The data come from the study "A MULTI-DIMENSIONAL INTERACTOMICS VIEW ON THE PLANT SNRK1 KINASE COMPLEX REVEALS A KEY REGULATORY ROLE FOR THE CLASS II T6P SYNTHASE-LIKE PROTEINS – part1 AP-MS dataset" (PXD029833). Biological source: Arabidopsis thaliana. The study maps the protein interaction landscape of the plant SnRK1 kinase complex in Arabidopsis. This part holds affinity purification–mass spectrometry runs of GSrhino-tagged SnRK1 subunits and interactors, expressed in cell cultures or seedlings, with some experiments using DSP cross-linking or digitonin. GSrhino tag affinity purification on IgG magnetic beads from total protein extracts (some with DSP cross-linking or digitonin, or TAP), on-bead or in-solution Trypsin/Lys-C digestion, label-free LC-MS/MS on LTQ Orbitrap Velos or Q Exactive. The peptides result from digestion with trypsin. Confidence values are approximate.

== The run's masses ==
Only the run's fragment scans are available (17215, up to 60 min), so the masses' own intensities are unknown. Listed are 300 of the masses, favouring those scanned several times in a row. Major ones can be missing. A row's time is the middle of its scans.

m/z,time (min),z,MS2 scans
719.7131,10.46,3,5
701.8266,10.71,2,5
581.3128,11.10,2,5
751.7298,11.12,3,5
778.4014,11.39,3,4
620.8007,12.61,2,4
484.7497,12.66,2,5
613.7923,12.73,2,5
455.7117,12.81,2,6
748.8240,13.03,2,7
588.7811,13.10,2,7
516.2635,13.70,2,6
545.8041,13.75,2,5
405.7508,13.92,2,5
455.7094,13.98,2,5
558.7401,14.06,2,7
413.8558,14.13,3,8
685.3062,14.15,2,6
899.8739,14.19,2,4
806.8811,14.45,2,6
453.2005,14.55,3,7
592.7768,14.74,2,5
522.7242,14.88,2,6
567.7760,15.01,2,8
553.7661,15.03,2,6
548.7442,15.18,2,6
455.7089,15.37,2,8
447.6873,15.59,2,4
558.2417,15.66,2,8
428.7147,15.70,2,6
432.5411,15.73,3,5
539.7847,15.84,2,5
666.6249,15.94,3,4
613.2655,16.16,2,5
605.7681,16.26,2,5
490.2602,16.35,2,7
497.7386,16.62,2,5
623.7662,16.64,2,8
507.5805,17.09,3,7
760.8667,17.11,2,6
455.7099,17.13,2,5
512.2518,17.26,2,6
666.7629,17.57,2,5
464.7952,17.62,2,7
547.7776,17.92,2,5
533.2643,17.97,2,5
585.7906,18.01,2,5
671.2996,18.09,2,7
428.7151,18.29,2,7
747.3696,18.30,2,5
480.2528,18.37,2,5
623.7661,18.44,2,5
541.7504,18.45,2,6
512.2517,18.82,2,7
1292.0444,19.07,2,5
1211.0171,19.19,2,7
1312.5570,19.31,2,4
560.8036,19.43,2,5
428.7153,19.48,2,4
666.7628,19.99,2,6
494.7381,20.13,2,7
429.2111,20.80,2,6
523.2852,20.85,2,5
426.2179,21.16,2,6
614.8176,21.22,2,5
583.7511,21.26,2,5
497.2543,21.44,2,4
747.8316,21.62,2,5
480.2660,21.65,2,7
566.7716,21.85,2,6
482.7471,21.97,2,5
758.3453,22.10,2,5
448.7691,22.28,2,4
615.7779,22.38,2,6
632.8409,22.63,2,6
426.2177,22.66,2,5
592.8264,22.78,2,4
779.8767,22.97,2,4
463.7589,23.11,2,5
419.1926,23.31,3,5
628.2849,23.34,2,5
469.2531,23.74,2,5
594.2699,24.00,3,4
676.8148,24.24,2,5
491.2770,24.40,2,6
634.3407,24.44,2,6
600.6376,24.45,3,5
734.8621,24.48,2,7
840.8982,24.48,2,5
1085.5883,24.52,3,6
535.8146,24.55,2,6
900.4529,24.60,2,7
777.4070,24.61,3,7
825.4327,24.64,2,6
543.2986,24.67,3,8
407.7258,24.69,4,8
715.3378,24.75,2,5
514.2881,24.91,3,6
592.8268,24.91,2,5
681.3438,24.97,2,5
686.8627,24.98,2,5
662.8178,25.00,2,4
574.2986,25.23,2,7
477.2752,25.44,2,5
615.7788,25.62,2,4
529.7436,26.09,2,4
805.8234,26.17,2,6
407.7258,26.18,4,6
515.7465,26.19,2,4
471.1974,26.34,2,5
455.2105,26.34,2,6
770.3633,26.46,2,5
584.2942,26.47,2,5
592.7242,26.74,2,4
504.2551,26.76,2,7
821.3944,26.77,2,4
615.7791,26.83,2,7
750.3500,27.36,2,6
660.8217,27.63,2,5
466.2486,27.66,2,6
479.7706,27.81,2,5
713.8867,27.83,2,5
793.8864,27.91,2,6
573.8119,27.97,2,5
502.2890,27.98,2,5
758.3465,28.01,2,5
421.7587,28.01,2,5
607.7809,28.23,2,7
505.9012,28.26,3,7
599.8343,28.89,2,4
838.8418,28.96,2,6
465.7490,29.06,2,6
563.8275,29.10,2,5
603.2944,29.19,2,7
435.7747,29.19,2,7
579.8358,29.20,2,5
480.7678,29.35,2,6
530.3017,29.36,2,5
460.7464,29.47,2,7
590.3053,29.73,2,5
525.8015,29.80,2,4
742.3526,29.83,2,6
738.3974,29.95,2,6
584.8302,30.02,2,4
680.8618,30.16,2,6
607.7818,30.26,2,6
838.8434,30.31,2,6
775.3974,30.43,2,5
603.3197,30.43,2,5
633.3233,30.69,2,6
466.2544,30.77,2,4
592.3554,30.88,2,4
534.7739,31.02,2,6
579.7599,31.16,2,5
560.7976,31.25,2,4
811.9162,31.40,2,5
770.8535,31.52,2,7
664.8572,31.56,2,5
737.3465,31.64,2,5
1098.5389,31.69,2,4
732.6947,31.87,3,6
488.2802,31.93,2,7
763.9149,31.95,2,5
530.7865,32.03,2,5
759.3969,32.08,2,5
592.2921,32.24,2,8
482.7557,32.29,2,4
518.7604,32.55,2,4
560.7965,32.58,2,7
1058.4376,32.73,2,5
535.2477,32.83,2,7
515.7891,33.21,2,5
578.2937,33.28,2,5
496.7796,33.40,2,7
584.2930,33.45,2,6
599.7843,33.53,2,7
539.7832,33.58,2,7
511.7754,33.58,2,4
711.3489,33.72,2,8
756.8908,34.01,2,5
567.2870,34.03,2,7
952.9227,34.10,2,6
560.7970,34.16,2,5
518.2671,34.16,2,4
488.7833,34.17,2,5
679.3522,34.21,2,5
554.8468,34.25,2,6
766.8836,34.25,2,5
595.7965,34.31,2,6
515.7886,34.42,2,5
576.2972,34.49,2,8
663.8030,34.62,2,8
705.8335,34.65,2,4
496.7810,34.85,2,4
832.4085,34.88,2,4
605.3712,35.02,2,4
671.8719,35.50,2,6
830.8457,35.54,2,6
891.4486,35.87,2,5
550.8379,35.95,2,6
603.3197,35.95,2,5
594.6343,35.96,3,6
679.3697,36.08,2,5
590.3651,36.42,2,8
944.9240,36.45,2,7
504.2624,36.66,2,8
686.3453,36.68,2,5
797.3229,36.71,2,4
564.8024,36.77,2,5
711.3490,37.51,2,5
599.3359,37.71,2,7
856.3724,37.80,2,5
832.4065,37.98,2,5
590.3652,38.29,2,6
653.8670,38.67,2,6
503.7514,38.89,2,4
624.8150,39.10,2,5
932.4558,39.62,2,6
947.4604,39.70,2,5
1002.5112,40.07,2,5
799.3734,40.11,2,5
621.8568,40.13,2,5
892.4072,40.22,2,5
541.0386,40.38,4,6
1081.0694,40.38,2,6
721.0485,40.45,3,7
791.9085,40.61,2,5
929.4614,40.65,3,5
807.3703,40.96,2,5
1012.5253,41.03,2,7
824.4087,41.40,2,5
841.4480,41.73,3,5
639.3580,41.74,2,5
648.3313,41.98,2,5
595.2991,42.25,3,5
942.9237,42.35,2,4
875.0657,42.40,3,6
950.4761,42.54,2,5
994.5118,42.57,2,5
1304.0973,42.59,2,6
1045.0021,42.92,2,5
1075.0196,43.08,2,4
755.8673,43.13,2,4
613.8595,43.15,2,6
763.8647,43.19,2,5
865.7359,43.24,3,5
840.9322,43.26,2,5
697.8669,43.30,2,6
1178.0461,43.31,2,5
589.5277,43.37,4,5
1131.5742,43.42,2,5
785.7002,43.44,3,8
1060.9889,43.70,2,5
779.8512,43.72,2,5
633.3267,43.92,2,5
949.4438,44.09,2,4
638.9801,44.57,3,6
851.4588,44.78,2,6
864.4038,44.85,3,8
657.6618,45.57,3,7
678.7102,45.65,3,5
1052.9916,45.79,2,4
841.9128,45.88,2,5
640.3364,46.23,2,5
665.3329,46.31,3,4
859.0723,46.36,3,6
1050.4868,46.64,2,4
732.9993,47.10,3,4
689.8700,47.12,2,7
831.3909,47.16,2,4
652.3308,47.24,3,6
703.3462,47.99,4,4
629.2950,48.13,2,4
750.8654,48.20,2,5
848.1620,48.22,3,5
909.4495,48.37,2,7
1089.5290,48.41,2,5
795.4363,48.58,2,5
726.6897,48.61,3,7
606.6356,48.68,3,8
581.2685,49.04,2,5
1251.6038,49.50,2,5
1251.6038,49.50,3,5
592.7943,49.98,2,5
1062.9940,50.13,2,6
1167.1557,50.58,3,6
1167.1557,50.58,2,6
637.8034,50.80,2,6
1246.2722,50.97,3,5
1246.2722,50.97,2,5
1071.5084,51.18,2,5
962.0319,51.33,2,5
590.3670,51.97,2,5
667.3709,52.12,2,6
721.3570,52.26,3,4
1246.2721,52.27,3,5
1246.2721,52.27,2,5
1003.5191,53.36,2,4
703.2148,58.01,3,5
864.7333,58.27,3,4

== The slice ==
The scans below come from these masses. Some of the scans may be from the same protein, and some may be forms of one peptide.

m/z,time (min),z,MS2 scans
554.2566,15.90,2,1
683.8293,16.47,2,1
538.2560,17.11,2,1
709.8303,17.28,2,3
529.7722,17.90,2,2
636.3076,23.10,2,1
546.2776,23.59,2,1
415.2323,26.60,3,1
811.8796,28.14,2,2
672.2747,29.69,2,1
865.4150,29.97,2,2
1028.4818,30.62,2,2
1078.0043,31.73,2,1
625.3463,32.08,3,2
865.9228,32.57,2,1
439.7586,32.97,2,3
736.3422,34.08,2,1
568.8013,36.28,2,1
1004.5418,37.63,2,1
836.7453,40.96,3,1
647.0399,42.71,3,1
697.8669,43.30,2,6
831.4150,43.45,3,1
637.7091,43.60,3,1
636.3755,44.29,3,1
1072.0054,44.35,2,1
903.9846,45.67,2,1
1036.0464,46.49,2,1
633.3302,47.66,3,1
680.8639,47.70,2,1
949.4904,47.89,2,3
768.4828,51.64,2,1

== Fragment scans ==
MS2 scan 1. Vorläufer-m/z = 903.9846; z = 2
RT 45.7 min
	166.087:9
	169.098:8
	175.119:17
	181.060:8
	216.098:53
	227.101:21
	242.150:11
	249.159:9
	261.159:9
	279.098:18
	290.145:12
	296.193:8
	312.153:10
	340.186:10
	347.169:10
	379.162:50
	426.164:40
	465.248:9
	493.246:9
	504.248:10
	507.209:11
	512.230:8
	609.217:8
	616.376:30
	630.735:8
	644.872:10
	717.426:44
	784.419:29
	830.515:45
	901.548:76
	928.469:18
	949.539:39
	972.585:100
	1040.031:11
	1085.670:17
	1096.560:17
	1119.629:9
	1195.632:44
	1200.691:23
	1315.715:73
Fragment ions:
ion	m/z
y1	175.119
y6	616.376
y7	717.426
y8	830.515
y9	901.548
y10	972.585
y11	1085.670
y12	1200.691
y13	1315.715
b2	216.098
b3	379.162
int(YLDD)	507.209
First choice: SQYLDDIAALTGATVIR
Probability: 99%

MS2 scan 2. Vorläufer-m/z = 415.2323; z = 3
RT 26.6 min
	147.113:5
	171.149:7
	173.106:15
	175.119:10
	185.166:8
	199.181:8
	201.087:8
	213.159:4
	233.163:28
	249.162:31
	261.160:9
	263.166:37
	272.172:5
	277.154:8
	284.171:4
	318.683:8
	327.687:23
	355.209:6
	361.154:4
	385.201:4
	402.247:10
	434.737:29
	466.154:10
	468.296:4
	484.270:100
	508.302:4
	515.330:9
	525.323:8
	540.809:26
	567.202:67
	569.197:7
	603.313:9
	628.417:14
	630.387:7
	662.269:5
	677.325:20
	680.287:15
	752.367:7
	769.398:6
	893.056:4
Fragment ions:
ion	m/z
y1	175.119
y2	272.172
y4	525.323
y4²⁺	263.166
y5²⁺	327.687
y6	769.398
y6²⁺	385.201
y7²⁺	434.737
y8²⁺	484.270
y9²⁺	540.809
b2	277.154
y4-NH3	508.302
y5-H2O²⁺	318.683
y6-NH3	752.367
a2	249.162
int(LV-CO)	185.166
int(LV)	213.159
First choice: YLVVDEPRPR
Probability: 99%

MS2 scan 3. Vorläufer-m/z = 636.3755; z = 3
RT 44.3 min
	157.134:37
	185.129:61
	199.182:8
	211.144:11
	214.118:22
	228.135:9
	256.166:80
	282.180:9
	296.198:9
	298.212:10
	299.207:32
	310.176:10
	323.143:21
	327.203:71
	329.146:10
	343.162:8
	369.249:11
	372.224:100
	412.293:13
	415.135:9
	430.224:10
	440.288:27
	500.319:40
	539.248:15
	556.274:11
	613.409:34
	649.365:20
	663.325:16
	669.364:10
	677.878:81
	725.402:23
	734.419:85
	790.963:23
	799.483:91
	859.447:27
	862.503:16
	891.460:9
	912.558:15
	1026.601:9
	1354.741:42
Fragment ions:
ion	m/z
y4	372.224
y5	500.319
y6	613.409
y7	799.483
y9	1026.601
y12²⁺	649.365
y13	1354.741
y13²⁺	677.878
y14²⁺	734.419
y15²⁺	790.963
b2	185.129
b3	256.166
b4	327.203
b5	440.288
y13-NH3²⁺	669.364
a2	157.134
a4	299.207
a5	412.293
int(AAA)	214.118
int(NI)	228.135
int(AIL)	298.212
int(VDN)	329.146
int(DNI)	343.162
int(AAIL)	369.249
First choice: LAAAILGGVDNIWIKPGAK
Probability: 99%

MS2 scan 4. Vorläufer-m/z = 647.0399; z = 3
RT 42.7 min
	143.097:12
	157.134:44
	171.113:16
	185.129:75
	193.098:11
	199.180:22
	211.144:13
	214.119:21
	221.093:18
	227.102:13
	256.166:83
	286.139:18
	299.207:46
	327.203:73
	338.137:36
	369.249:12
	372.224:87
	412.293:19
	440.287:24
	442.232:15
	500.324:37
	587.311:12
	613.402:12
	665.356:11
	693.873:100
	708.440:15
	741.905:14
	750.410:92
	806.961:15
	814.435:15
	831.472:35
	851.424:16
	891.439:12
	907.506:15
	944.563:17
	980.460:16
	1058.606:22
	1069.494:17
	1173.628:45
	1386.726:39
Relative to scan 3, the neutral mass is about 31.99 Da heavier. Shared peaks include that scan's b2, b3, b4, b5, y4, y5 and y6. Shifted by that mass, divided by the ion's charge: that scan's y7 to 831.472, y9 to 1058.606, y12²⁺ to 665.356, y13 to 1386.726, y13²⁺ to 693.873.
Fragment ions:
ion	m/z
y4	372.224
y5	500.324
y6	613.402
y7	831.472
y8	944.563
y9	1058.606
y10	1173.628
y10²⁺	587.311
y12²⁺	665.356
y13	1386.726
y13²⁺	693.873
y14²⁺	750.410
y15²⁺	806.961
b2	185.129
b3	256.166
b4	327.203
b5	440.287
y7-NH3	814.435
y14-NH3²⁺	741.905
a2	157.134
a4	299.207
a5	412.293
int(LG)	171.113
int(AAA)	214.119
int(AAIL)	369.249
int(VDNI)	442.232
First choice: LAAAILGGVDNIW(+31.99)IKPGAK
Probability: 90%

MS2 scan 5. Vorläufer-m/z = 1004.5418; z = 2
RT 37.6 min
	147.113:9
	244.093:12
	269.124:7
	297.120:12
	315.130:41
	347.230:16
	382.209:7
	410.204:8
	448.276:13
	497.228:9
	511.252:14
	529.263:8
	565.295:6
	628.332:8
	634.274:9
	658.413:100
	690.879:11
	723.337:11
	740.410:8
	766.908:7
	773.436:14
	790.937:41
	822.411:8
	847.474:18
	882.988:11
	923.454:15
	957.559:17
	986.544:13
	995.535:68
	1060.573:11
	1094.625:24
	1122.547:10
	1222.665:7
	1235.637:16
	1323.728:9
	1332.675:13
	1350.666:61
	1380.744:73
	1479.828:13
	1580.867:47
Fragment ions:
ion	m/z
y1	147.113
y3	347.230
y4	448.276
y6	658.413
y7	773.436
y9	957.559
y10	1094.625
y11	1222.665
y12	1323.728
y13	1380.744
y13²⁺	690.879
y14	1479.828
y14²⁺	740.410
y15	1580.867
y15²⁺	790.937
y16²⁺	847.474
y17²⁺	882.988
b2	244.093
b3	315.130
b5	529.263
b6	628.332
b11	1122.547
b12	1235.637
b13	1350.666
b3-H2O	297.120
b4-H2O	410.204
b5-H2O	511.252
b13-H2O	1332.675
b16-H2O²⁺	822.411
precursor-H2O²⁺	995.535
First choice: ENAITVGTQHALDPLTTVK
Probability: 99%

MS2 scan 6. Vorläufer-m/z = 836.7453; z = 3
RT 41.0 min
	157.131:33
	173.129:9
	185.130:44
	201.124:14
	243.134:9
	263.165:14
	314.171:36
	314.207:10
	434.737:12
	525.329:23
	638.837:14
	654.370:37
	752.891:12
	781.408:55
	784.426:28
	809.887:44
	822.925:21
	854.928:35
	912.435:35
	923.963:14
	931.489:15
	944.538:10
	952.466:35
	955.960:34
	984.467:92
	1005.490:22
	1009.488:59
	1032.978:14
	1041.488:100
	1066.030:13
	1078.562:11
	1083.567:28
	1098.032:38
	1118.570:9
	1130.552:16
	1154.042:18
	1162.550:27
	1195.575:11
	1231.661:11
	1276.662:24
Compared with scan 2, this peptide measures about 1264.54 Da heavier. Shared peaks include that scan's y4, y4²⁺ and y7²⁺.
Fragment ions:
ion	m/z
y4	525.329
y4²⁺	263.165
y5	654.370
y7²⁺	434.737
y13²⁺	752.891
y14²⁺	781.408
y15²⁺	854.928
y16²⁺	912.435
y17²⁺	955.960
y18²⁺	984.467
y19²⁺	1041.488
y20²⁺	1098.032
y21²⁺	1162.550
b2	185.130
b3	314.171
y15-CH4SO²⁺	822.925
y17-CH4SO²⁺	923.963
y18-CH4SO²⁺	952.466
y19-CH4SO²⁺	1009.488
y19-NH3²⁺	1032.978
y20-CH4SO²⁺	1066.030
y21-CH4SO²⁺	1130.552
y21-NH3²⁺	1154.042
a2	157.131
int(LE)	243.134
First choice: ALELNGSDM(+15.99)GGGFYLVVDEPRPR
Probability: 99%

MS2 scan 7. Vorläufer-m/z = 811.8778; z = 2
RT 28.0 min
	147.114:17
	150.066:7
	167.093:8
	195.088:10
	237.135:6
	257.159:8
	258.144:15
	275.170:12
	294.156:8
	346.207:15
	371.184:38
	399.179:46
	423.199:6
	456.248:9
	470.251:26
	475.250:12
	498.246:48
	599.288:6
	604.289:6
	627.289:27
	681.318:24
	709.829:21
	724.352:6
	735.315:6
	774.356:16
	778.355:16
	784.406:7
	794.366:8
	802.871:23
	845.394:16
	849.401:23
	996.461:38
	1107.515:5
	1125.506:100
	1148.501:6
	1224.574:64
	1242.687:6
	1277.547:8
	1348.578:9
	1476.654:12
Fragment ions:
ion	m/z
y1	147.114
y2	275.170
y3	346.207
y4	475.250
y5	604.289
y7	778.355
y8	849.401
y9	996.461
y10	1125.506
y11	1224.574
y12²⁺	681.318
y13²⁺	709.829
b4	399.179
b5	498.246
b6	627.289
b7	774.356
b8	845.394
b8²⁺	423.199
b11	1148.501
b12	1277.547
b13	1348.578
b14	1476.654
y2-H2O	257.159
y2-NH3	258.144
a4	371.184
a5	470.251
precursor-H2O²⁺	802.871
int(GH-CO)	167.093
int(GH)	195.088
int(HV)	237.135
int(GHV)	294.156
First choice: GFGHVEFASSEEAQK
Probability: 99%

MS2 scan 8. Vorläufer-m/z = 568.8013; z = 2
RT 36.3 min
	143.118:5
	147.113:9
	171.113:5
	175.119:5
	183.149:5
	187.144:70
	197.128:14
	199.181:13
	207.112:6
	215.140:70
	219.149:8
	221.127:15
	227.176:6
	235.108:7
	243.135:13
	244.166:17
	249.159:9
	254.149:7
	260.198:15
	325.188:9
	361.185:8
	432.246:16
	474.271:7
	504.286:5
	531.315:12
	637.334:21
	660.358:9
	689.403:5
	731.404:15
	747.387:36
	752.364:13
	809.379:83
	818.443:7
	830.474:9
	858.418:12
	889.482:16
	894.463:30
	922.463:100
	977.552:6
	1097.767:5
Fragment ions:
ion	m/z
y1	175.119
y3	361.185
y4	474.271
y5	637.334
y6	752.364
y7	809.379
y8	922.463
b2	215.140
b2-H2O	197.128
a2	187.144
int(IG-CO)	143.118
int(IG)	171.113
int(LI-CO)	199.181
int(LI)	227.176
First choice: TLIGDYLGER
Probability: 99%

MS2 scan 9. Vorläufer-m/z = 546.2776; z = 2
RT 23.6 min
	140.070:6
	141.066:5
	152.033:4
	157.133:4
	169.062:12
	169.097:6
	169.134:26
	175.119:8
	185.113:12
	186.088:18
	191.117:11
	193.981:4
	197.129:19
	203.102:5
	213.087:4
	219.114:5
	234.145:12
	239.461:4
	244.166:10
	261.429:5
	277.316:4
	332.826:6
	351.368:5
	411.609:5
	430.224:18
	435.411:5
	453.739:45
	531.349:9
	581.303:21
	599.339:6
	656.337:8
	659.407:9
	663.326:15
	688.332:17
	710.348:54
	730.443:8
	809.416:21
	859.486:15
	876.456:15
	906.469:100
Fragment ions:
ion	m/z
y1	175.119
y5	581.303
y6	710.348
y7	809.416
y8	906.469
y8²⁺	453.739
b2	186.088
b2-NH3	169.062
int(PV-CO)	169.134
int(AF-CO)	191.117
int(PV)	197.129
int(AF)	219.114
First choice: GQPVETAFSR
Probability: 99%

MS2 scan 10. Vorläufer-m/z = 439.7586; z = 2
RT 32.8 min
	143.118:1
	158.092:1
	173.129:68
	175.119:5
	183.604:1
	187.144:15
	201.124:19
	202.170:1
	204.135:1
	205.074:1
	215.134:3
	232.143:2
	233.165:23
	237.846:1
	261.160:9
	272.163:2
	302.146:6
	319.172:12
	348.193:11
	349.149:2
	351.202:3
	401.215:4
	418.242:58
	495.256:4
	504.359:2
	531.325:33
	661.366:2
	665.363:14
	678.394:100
Fragment ions:
ion	m/z
y1	175.119
y2	232.143
y3	319.172
y4	418.242
y5	531.325
y6	678.394
b2	201.124
b3	348.193
y1-NH3	158.092
y3-NH3	302.146
y4-NH3	401.215
y6-NH3	661.366
a2	173.129
int(FI-CO)	233.165
int(FI)	261.160
First choice: TVFIVSGR
Probability: 99%

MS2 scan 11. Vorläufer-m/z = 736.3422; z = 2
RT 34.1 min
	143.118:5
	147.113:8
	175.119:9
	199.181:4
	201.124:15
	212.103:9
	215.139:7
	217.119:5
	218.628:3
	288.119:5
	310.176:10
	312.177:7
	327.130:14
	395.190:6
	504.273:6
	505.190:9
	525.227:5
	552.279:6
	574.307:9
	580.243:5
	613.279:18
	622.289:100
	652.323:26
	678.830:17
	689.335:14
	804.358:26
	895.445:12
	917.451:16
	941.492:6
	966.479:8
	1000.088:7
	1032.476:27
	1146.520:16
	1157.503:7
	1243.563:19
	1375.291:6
Fragment ions:
ion	m/z
y1	175.119
y2	312.177
y4	574.307
y5	689.335
y6	804.358
y7	917.451
y8	1032.476
y9	1146.520
y10	1243.563
y10²⁺	622.289
y11²⁺	678.830
y10-H2O²⁺	613.279
a2	201.124
int(PN)	212.103
int(PND)	327.130
First choice: DLPNDIDDYVHR
Probability: 99%

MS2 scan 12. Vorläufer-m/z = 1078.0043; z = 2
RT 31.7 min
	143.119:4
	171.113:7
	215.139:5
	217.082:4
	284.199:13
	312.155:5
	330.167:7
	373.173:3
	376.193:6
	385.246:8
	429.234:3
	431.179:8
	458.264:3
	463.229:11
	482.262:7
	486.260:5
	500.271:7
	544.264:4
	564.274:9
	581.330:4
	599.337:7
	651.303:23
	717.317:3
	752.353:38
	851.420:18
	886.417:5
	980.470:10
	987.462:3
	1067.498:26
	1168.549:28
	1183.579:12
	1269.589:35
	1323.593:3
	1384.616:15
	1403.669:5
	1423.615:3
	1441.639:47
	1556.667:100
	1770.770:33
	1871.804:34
Fragment ions:
ion	m/z
y4	376.193
y5	463.229
y6	564.274
y7	651.303
y8	752.353
y9	851.420
y10	980.470
y11	1067.498
y12	1168.549
y13	1269.589
y14	1384.616
y15	1441.639
y16	1556.667
y18	1770.770
y19	1871.804
b2	171.113
b3	284.199
b4	385.246
b5	500.271
b6	599.337
b9	886.417
b10	987.462
b14	1403.669
y15-H2O	1423.615
b5-H2O	482.262
b6-H2O	581.330
a2	143.119
int(IT)	215.139
int(TD)	217.082
int(ITD-H2O)	312.155
int(ITD)	330.167
int(ITDV)	429.234
int(TDVD)	431.179
First choice: GIITDVDGDTTSEVTSTSGGSR
Probability: 99%

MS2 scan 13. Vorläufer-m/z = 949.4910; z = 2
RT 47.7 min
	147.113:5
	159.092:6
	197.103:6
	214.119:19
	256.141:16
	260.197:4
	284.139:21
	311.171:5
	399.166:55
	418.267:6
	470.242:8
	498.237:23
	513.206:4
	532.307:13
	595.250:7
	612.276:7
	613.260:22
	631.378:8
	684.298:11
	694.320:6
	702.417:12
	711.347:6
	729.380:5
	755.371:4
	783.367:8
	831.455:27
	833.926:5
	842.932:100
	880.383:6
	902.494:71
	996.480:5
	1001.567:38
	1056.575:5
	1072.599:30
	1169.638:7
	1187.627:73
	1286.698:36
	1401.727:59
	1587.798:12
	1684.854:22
Fragment ions:
ion	m/z
y1	147.113
y2	260.197
y4	418.267
y5	532.307
y6	631.378
y7	702.417
y8	831.455
y9	902.494
y10	1001.567
y11	1072.599
y12	1187.627
y13	1286.698
y14	1401.727
y15	1587.798
y16	1684.854
y16²⁺	842.932
b2	214.119
b3	311.171
b5	612.276
b6	711.347
b9	996.480
y16-H2O²⁺	833.926
b5-NH3	595.250
b6-NH3	694.320
b8-NH3	880.383
int(PW)	284.139
int(PWD)	399.166
int(PWDV)	498.237
int(NPWD)	513.206
int(PWDVD)	613.260
int(PWDVDA)	684.298
immonium W	159.092
First choice: VNPWDVDAVAEAVNSALK
Probability: 99%

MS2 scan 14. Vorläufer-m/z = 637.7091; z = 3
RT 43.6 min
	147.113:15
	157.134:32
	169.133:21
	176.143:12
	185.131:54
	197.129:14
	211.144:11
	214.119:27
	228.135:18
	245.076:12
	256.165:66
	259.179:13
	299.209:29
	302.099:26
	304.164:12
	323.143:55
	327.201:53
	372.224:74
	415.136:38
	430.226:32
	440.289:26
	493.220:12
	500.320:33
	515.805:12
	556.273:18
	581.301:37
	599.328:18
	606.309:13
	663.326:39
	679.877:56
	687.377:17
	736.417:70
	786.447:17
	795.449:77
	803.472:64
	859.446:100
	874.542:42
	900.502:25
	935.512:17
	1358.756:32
Relative to scan 3, this peptide measures about 4.00 Da heavier. The peaks in common include scan 3's b2, b3, b4, b5, y4 and y5. Moved by the same mass, divided by the ion's charge: that scan's y7 to 803.472, y13 to 1358.756, y13²⁺ to 679.877, y14²⁺ to 736.417.
Fragment ions:
ion	m/z
y1	147.113
y4	372.224
y5	500.320
y7	803.472
y9²⁺	515.805
y13	1358.756
y13²⁺	679.877
y14²⁺	736.417
b2	185.131
b3	256.165
b4	327.201
b5	440.289
y7-NH3	786.447
a2	157.134
a4	299.209
int(AAA)	214.119
int(NI)	228.135
int(IW(+3.99))	304.164
First choice: LAAAILGGVDNIW(+3.99)IKPGAK
Probability: 90%

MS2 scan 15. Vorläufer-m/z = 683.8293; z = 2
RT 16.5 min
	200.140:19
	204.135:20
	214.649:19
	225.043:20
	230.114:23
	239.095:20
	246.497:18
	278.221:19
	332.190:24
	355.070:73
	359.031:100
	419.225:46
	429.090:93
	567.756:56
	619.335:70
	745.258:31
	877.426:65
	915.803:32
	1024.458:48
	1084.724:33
Fragment ions:
ion	m/z
y2	204.135
y3	332.190
y4	419.225
y6	619.335
y8	877.426
y9	1024.458
y10-H2O²⁺	567.756
First choice: ITQM(+15.99)EESISQGK
Probability: 99%

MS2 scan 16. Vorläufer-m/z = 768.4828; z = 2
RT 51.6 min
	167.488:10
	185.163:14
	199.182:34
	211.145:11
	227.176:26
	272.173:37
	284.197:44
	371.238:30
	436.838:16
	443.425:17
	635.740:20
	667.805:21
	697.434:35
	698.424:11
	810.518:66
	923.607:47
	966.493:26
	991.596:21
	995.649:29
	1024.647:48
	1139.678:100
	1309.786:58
Fragment ions:
ion	m/z
y2	272.173
y3	371.238
y6	697.434
y7	810.518
y8	923.607
y9	1024.647
y10	1139.678
y12	1309.786
b2	227.176
b3	284.197
a2	199.182
First choice: LLGLDTILNIVVPR
Probability: 99%

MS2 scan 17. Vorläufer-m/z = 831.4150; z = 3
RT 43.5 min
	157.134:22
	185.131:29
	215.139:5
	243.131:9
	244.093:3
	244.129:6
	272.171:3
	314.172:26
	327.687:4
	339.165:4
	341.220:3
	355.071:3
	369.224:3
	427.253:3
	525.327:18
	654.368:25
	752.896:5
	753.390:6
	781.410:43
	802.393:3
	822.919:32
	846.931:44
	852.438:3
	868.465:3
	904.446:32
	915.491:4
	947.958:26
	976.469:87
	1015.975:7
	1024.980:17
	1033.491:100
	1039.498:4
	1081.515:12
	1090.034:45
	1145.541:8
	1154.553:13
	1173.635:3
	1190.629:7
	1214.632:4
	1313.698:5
Relative to scan 6, the neutral mass is about 15.99 Da lighter. Recurring here: that scan's b2, b3, y4, y5, y13²⁺ and y14²⁺. Moved by the same mass, divided by the ion's charge: scan 6's y15²⁺ to 846.931, y16²⁺ to 904.446, y17²⁺ to 947.958, y18²⁺ to 976.469, y19²⁺ to 1033.491.
Fragment ions:
ion	m/z
y2	272.171
y4	525.327
y5	654.368
y5²⁺	327.687
y7	868.465
y13²⁺	752.896
y14²⁺	781.410
y15²⁺	846.931
y16²⁺	904.446
y17²⁺	947.958
y18²⁺	976.469
y19²⁺	1033.491
y20²⁺	1090.034
y21²⁺	1154.553
b2	185.131
b3	314.172
b4	427.253
y19-NH3²⁺	1024.980
y20-NH3²⁺	1081.515
y21-H2O²⁺	1145.541
a2	157.134
First choice: ALELNGSDMGGGFYLVVDEPRPR
Probability: 99%

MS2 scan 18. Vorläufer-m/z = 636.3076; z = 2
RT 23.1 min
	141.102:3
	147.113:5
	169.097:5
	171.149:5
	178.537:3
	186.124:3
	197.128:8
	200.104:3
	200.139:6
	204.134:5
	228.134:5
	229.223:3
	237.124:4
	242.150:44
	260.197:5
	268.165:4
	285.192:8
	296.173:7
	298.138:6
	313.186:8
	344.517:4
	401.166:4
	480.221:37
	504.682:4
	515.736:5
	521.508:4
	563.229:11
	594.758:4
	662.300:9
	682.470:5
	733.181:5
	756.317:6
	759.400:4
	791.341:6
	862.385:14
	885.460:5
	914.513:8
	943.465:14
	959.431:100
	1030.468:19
Fragment ions:
ion	m/z
y1	147.113
y2	204.134
y5	563.229
y6	662.300
y7	791.341
y8	862.385
y9	959.431
y9²⁺	480.221
y10	1030.468
y10²⁺	515.736
b3	242.150
b4	313.186
y2-H2O	186.124
a4	285.192
int(AP-CO)	141.102
int(AP)	169.097
int(PAE)	298.138
First choice: AGLAPAEVDEDGK
Probability: 99%

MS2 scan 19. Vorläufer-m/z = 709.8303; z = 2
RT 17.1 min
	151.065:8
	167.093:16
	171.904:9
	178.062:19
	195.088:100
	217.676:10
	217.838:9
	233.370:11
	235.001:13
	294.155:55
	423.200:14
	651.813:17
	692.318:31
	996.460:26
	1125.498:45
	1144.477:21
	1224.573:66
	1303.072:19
Relative to scan 7, the neutral mass is about 204.10 Da lighter. The peaks in common include scan 7's y9, y10 and y11. Shifted by that mass: that scan's b4 to 195.088 (b2 here), b5 to 294.155 (b3 here), b6 to 423.200 (b4 here), b13 to 1144.477 (b11 here).
Fragment ions:
ion	m/z
y9	996.460
y10	1125.498
y11	1224.573
b2	195.088
b3	294.155
b4	423.200
b11	1144.477
a2	167.093
First choice: GHVEFASSEEAQK
Probability: 90%

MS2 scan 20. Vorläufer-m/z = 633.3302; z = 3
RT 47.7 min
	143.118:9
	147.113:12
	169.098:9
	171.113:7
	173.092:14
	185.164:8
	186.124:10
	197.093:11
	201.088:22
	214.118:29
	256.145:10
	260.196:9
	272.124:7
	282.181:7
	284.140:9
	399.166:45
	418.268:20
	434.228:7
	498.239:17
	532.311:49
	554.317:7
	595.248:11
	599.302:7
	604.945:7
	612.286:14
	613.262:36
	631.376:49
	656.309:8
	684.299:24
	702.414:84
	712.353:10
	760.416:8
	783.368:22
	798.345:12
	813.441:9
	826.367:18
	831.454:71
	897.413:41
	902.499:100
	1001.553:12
The same neutral mass as scan 13, in a different charge state and at about the same time. Recurring here: that scan's y2, y4, y5, y6, y7, y8, y9 and y10.
Fragment ions:
ion	m/z
y1	147.113
y2	260.196
y4	418.268
y5	532.311
y6	631.376
y7	702.414
y8	831.454
y9	902.499
y10	1001.553
b2	214.118
b5	612.286
b7	826.367
b8	897.413
y8-H2O	813.441
b2-NH3	197.093
b5-NH3	595.248
a2	186.124
int(AV-CO)	143.118
int(AV)	171.113
int(AE-CO)	173.092
int(AE)	201.088
int(PW-CO)	256.145
int(AEA)	272.124
int(PW)	284.140
int(PWD)	399.166
int(PWDVD)	613.262
int(PWDVDA)	684.299
First choice: VNPWDVDAVAEAVNSALK
Probability: 99%

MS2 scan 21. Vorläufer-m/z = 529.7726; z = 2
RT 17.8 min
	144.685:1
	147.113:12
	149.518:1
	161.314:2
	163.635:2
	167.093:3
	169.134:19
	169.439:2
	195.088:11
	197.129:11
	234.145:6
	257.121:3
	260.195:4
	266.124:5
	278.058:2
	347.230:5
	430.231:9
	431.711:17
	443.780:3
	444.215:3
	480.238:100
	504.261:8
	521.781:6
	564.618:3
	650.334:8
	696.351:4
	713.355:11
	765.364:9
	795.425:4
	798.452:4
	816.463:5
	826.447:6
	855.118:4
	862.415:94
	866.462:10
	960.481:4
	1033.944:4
Fragment ions:
ion	m/z
y1	147.113
y2	260.195
y3	347.230
y6	650.334
y7	765.364
y8	862.415
y8²⁺	431.711
y9²⁺	480.238
b2	197.129
a2	169.134
First choice: VPPDSTDSLK
Probability: 99%

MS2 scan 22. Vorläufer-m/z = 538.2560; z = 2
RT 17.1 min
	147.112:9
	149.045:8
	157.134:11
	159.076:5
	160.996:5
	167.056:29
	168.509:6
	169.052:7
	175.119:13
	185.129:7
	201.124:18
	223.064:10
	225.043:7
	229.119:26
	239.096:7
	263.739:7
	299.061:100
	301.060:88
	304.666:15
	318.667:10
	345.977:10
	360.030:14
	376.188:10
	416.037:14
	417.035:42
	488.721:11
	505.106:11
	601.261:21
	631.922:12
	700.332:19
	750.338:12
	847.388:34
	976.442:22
Fragment ions:
ion	m/z
y1	147.112
y5	601.261
y6	700.332
y7	847.388
y8	976.442
y8²⁺	488.721
b2	229.119
b3	376.188
a2	201.124
First choice: VEFVHDSDK
Probability: 99%

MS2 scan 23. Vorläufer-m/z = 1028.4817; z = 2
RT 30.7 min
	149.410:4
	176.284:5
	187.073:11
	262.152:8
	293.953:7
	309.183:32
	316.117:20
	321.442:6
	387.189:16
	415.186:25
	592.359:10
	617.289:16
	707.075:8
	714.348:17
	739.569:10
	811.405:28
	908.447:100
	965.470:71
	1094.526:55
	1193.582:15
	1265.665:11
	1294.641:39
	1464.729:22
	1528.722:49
Fragment ions:
ion	m/z
y2	262.152
y5	617.289
y6	714.348
y7	811.405
y8	908.447
y9	965.470
y10	1094.526
y11	1193.582
y12	1294.641
y14	1528.722
b2	187.073
b3	316.117
b4	415.186
a4	387.189
First choice: GEEVISM(+15.99)TVEGPPPPEESR
Probability: 99%

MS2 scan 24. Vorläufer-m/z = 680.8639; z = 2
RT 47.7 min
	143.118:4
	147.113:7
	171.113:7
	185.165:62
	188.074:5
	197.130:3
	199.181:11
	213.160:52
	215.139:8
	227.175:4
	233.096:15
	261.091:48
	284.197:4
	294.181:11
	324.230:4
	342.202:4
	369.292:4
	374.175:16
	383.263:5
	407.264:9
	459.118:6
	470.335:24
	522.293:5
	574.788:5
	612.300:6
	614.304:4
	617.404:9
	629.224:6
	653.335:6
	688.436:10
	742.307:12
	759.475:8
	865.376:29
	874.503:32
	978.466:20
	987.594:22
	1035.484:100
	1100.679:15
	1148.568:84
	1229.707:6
Fragment ions:
ion	m/z
y1	147.113
y2	294.181
y3	407.264
y4	522.293
y5	653.335
y7	865.376
y8	978.466
y9	1035.484
y10	1148.568
y10²⁺	574.788
b2	213.160
b4	383.263
a2	185.165
int(LG-CO)	143.118
int(LG)	171.113
int(LGI)	284.197
int(D(-18.01)DMD)	459.118
First choice: LVLGID(-18.01)DMDIFK
Probability: 45%
Lower-ranked matches: LVLGIDD(-18.01)MDIFK, 45%
The doubt is over which residue is modified.

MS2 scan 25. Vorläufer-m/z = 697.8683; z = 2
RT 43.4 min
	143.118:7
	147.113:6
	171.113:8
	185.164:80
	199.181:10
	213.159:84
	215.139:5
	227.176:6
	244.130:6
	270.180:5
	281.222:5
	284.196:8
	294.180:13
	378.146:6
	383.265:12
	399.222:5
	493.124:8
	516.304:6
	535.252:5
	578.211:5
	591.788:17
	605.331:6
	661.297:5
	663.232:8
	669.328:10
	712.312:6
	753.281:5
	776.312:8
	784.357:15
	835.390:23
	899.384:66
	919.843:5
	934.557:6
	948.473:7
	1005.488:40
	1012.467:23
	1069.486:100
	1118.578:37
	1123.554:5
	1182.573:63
Fragment ions:
ion	m/z
y1	147.113
y2	294.180
y5	669.328
y6	784.357
y7	899.384
y8	1012.467
y9	1069.486
y9²⁺	535.252
y10	1182.573
y10²⁺	591.788
b2	213.159
b4	383.265
y5-CH4SO	605.331
y8-CH4SO	948.473
y9-CH4SO	1005.488
y10-CH4SO	1118.578
a2	185.164
int(LG-CO)	143.118
int(LG)	171.113
int(VLG)	270.180
int(LGI)	284.196
int(LGID)	399.222
int(DDM(+15.99)D)	493.124
First choice: LVLGIDDM(+15.99)DIFK
Probability: 99%

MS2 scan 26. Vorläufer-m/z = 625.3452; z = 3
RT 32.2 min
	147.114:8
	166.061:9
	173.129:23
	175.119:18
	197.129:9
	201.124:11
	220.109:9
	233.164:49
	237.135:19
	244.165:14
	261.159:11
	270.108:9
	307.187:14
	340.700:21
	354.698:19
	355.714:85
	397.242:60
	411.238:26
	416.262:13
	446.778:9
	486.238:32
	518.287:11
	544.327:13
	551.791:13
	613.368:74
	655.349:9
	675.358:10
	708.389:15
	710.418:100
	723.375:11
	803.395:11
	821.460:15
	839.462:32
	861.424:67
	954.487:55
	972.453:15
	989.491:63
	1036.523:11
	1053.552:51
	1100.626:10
Fragment ions:
ion	m/z
y1	175.119
y5	613.368
y5²⁺	307.187
y6	710.418
y6²⁺	355.714
y7	839.462
y8	954.487
y9	1053.552
b2	237.135
b6	708.389
b6²⁺	354.698
b7	821.460
b7²⁺	411.238
b9²⁺	518.287
y9-NH3	1036.523
int(PV)	197.129
First choice: VHKPM(+15.99)VIVDEPPVIER
Probability: 99%

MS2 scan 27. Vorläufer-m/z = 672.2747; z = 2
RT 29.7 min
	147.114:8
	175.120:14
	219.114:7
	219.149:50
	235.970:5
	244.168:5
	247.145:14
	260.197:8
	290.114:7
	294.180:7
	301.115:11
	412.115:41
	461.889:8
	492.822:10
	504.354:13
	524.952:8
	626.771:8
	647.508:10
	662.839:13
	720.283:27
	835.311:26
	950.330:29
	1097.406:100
Fragment ions:
ion	m/z
y1	175.120
y6	720.283
y7	835.311
y8	950.330
y9	1097.406
b2	247.145
a2	219.149
First choice: FVFDDGEDEDR
Probability: 99%

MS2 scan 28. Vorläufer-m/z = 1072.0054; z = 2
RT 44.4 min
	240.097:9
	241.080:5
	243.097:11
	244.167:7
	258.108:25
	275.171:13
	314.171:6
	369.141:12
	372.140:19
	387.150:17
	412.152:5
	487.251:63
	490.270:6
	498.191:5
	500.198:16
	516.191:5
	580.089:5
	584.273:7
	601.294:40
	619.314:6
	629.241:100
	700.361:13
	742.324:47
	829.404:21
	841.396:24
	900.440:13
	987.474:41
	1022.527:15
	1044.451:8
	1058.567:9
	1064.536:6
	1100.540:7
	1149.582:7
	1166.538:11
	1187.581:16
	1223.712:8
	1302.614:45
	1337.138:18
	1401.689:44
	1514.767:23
Fragment ions:
ion	m/z
y2	275.171
y4	487.251
y5	601.294
y6	700.361
y7	829.404
y8	900.440
y9	987.474
y11	1187.581
y12	1302.614
y13	1401.689
y14	1514.767
b2	243.097
b3	372.140
b4	500.198
b5	629.241
b6	742.324
b7	841.396
y5-NH3	584.273
int(EQ-H2O)	240.097
int(EQ)	258.108
int(EEQ-H2O)	369.141
int(EEQ)	387.150
int(EEQE)	516.191
First choice: (+42.01)-AEEQEIVDSLSAEVNPDQK
Probability: 99%

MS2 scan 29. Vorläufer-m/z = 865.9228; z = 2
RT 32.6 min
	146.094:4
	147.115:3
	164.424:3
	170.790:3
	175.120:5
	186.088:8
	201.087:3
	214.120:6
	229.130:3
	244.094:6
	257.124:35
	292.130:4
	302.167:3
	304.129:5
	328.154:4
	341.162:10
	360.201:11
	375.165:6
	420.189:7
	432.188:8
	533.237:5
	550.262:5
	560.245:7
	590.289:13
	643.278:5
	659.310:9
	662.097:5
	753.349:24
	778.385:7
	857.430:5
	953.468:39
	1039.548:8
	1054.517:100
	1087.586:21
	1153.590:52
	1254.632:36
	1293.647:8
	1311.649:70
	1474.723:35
Fragment ions:
ion	m/z
y1	175.120
y3	360.201
y5	590.289
y6	753.349
y8	953.468
y9	1054.517
y10	1153.590
y11	1254.632
y12	1311.649
y13	1474.723
b3	257.124
b4	420.189
b8	778.385
y12-H2O	1293.647
b6-H2O	560.245
b7-H2O	659.310
a3	229.130
int(GQ)	186.088
int(EA)	201.087
int(QY)	292.130
First choice: AGQYGTVTSLYTEANR
Probability: 99%

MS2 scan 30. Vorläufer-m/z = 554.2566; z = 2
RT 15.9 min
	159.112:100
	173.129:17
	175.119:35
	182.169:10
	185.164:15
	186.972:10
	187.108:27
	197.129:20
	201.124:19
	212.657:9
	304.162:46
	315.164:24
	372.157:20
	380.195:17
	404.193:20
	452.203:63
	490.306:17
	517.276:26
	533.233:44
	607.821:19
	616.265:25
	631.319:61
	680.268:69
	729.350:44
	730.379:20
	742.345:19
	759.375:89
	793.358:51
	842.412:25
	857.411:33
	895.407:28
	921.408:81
Fragment ions:
ion	m/z
y1	175.119
y2	304.162
y4	533.233
y5	680.268
y6	793.358
y7	921.408
b2	187.108
b3	315.164
y5-CH4SO	616.265
y6-CH4SO	729.350
y7-CH4SO	857.411
y7-H2O²⁺	452.203
a2	159.112
First choice: SVQIM(+15.99)NDER
Probability: 99%

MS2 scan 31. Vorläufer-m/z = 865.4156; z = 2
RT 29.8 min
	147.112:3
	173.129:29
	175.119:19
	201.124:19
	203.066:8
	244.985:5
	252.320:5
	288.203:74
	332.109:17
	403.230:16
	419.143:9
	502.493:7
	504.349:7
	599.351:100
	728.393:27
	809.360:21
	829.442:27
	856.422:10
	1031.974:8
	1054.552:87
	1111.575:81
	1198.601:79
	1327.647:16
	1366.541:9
Fragment ions:
ion	m/z
y1	175.119
y2	288.203
y3	403.230
y5	599.351
y6	728.393
y7	829.442
y9	1054.552
y10	1111.575
y11	1198.601
y12	1327.647
b2	201.124
a2	173.129
int(SD)	203.066
int(SDE)	332.109
int(SDES)	419.143
First choice: SLSDESGPQTEPVDIR
Probability: 99%

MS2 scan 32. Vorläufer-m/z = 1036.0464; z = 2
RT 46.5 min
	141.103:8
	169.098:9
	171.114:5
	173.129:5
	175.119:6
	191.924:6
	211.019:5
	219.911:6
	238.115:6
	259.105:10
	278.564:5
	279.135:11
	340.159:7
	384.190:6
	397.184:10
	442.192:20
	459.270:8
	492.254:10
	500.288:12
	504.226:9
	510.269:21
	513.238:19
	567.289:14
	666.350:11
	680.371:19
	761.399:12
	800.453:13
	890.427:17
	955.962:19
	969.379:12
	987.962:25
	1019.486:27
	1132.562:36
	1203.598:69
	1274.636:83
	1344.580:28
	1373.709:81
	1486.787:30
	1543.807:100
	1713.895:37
Fragment ions:
ion	m/z
y1	175.119
y4	459.270
y7	761.399
y8	890.427
y9	1019.486
y10	1132.562
y11	1203.598
y12	1274.636
y13	1373.709
y14	1486.787
y15	1543.807
y17	1713.895
b4	259.105
b5-H2O	340.159
b6-H2O	397.184
b7-H2O	510.269
b8-H2O	567.289
b9-H2O	680.371
int(GL)	171.114
First choice: GSGGVGLGIVAALEETSNGINR
Probability: 99%

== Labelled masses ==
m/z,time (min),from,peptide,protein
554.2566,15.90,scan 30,SVQIM(+15.99)NDER,FLZ13
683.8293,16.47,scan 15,ITQM(+15.99)EESISQGK,hypothetical protein (A0A178W3A8)
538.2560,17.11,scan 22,VEFVHDSDK,RH52
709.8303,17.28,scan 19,GHVEFASSEEAQK,NUCL1
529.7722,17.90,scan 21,VPPDSTDSLK,GRXS15
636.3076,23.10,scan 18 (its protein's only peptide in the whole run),AGLAPAEVDEDGK,SMP1 (or a close relative) (rests on one peptide)
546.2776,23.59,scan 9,GQPVETAFSR,RH22
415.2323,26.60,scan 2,YLVVDEPRPR,NUCL1
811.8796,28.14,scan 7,GFGHVEFASSEEAQK,NUCL1
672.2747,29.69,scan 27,FVFDDGEDEDR,CCHC-type domain-containing protein (A0A654FI58)
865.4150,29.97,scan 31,SLSDESGPQTEPVDIR,hypothetical protein (A0A178W1A5)
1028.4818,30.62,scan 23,GEEVISM(+15.99)TVEGPPPPEESR,Small nuclear ribonucleoprotein-associated protein (A0A384KCA8)
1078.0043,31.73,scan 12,GIITDVDGDTTSEVTSTSGGSR,TPS8
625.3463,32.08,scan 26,VHKPM(+15.99)VIVDEPPVIER,a variant or close relative of FLZ13
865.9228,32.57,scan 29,AGQYGTVTSLYTEANR,RH22
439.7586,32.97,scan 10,TVFIVSGR,TPS8
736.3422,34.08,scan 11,DLPNDIDDYVHR,RH52 (or a close relative)
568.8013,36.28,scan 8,TLIGDYLGER,BIG3 (or a close relative)
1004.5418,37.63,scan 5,ENAITVGTQHALDPLTTVK,VDAC3
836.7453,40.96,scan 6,ALELNGSDM(+15.99)GGGFYLVVDEPRPR,NUCL1
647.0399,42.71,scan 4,LAAAILGGVDNIW(+31.99)IKPGAK,FIB2 (or a close relative)
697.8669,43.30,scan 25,LVLGIDDM(+15.99)DIFK,TPS8
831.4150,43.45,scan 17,ALELNGSDMGGGFYLVVDEPRPR,NUCL1
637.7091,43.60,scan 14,LAAAILGGVDNIW(+3.99)IKPGAK,FIB2 (or a close relative)
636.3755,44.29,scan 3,LAAAILGGVDNIWIKPGAK,FIB2 (or a close relative)
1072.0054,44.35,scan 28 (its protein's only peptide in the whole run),(+42.01)-AEEQEIVDSLSAEVNPDQK,EMB514 (rests on one peptide)
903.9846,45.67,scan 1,SQYLDDIAALTGATVIR,CPN60B3
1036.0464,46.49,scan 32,GSGGVGLGIVAALEETSNGINR,FLZ13
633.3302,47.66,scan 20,VNPWDVDAVAEAVNSALK,TPS8
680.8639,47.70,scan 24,LVLGID(-18.01)DMDIFK (site uncertain),TPS8
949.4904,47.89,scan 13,VNPWDVDAVAEAVNSALK,TPS8
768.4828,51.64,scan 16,LLGLDTILNIVVPR,BIG3

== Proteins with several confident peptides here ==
- Scans 2, 6, 7, 17 and 19: 4 peptides of Nucleolin 1 (NUCL1, Q9FVQ1). These scans cover residues 339-353 and 460-482 of its 557 residues.
- Scans 8 and 16: 2 peptides of Brefeldin A-inhibited guanine nucleotide-exchange protein 3 (BIG3, Q9LPC5). These scans cover residues 656-665 and 810-823 of its 1750 residues. 1 of the peptides could also come from a close relative.
- Scans 9 and 29: 2 peptides of DEAD-box ATP-dependent RNA helicase 22 (RH22, Q944S1). These scans cover residues 517-532 and 545-554 of its 581 residues.
- Scans 10, 12, 13, 20, 24 and 25: 4 peptides of Probable alpha,alpha-trehalose-phosphate synthase [UDP-forming] 8 (TPS8, Q0WUI9). These scans cover residues 35-56, 334-345, 489-506 and 625-632 of its 856 residues.
- Scans 11 and 22: 2 peptides of DEAD-box ATP-dependent RNA helicase 52 (RH52, Q9M2F9). These scans cover residues 377-385 and 481-492 of its 646 residues. 1 of the peptides could also come from a close relative.
- Scans 26, 30 and 32: 3 peptides of FCS-Like Zinc finger 13 (FLZ13, Q8GRN0) or of its close relatives.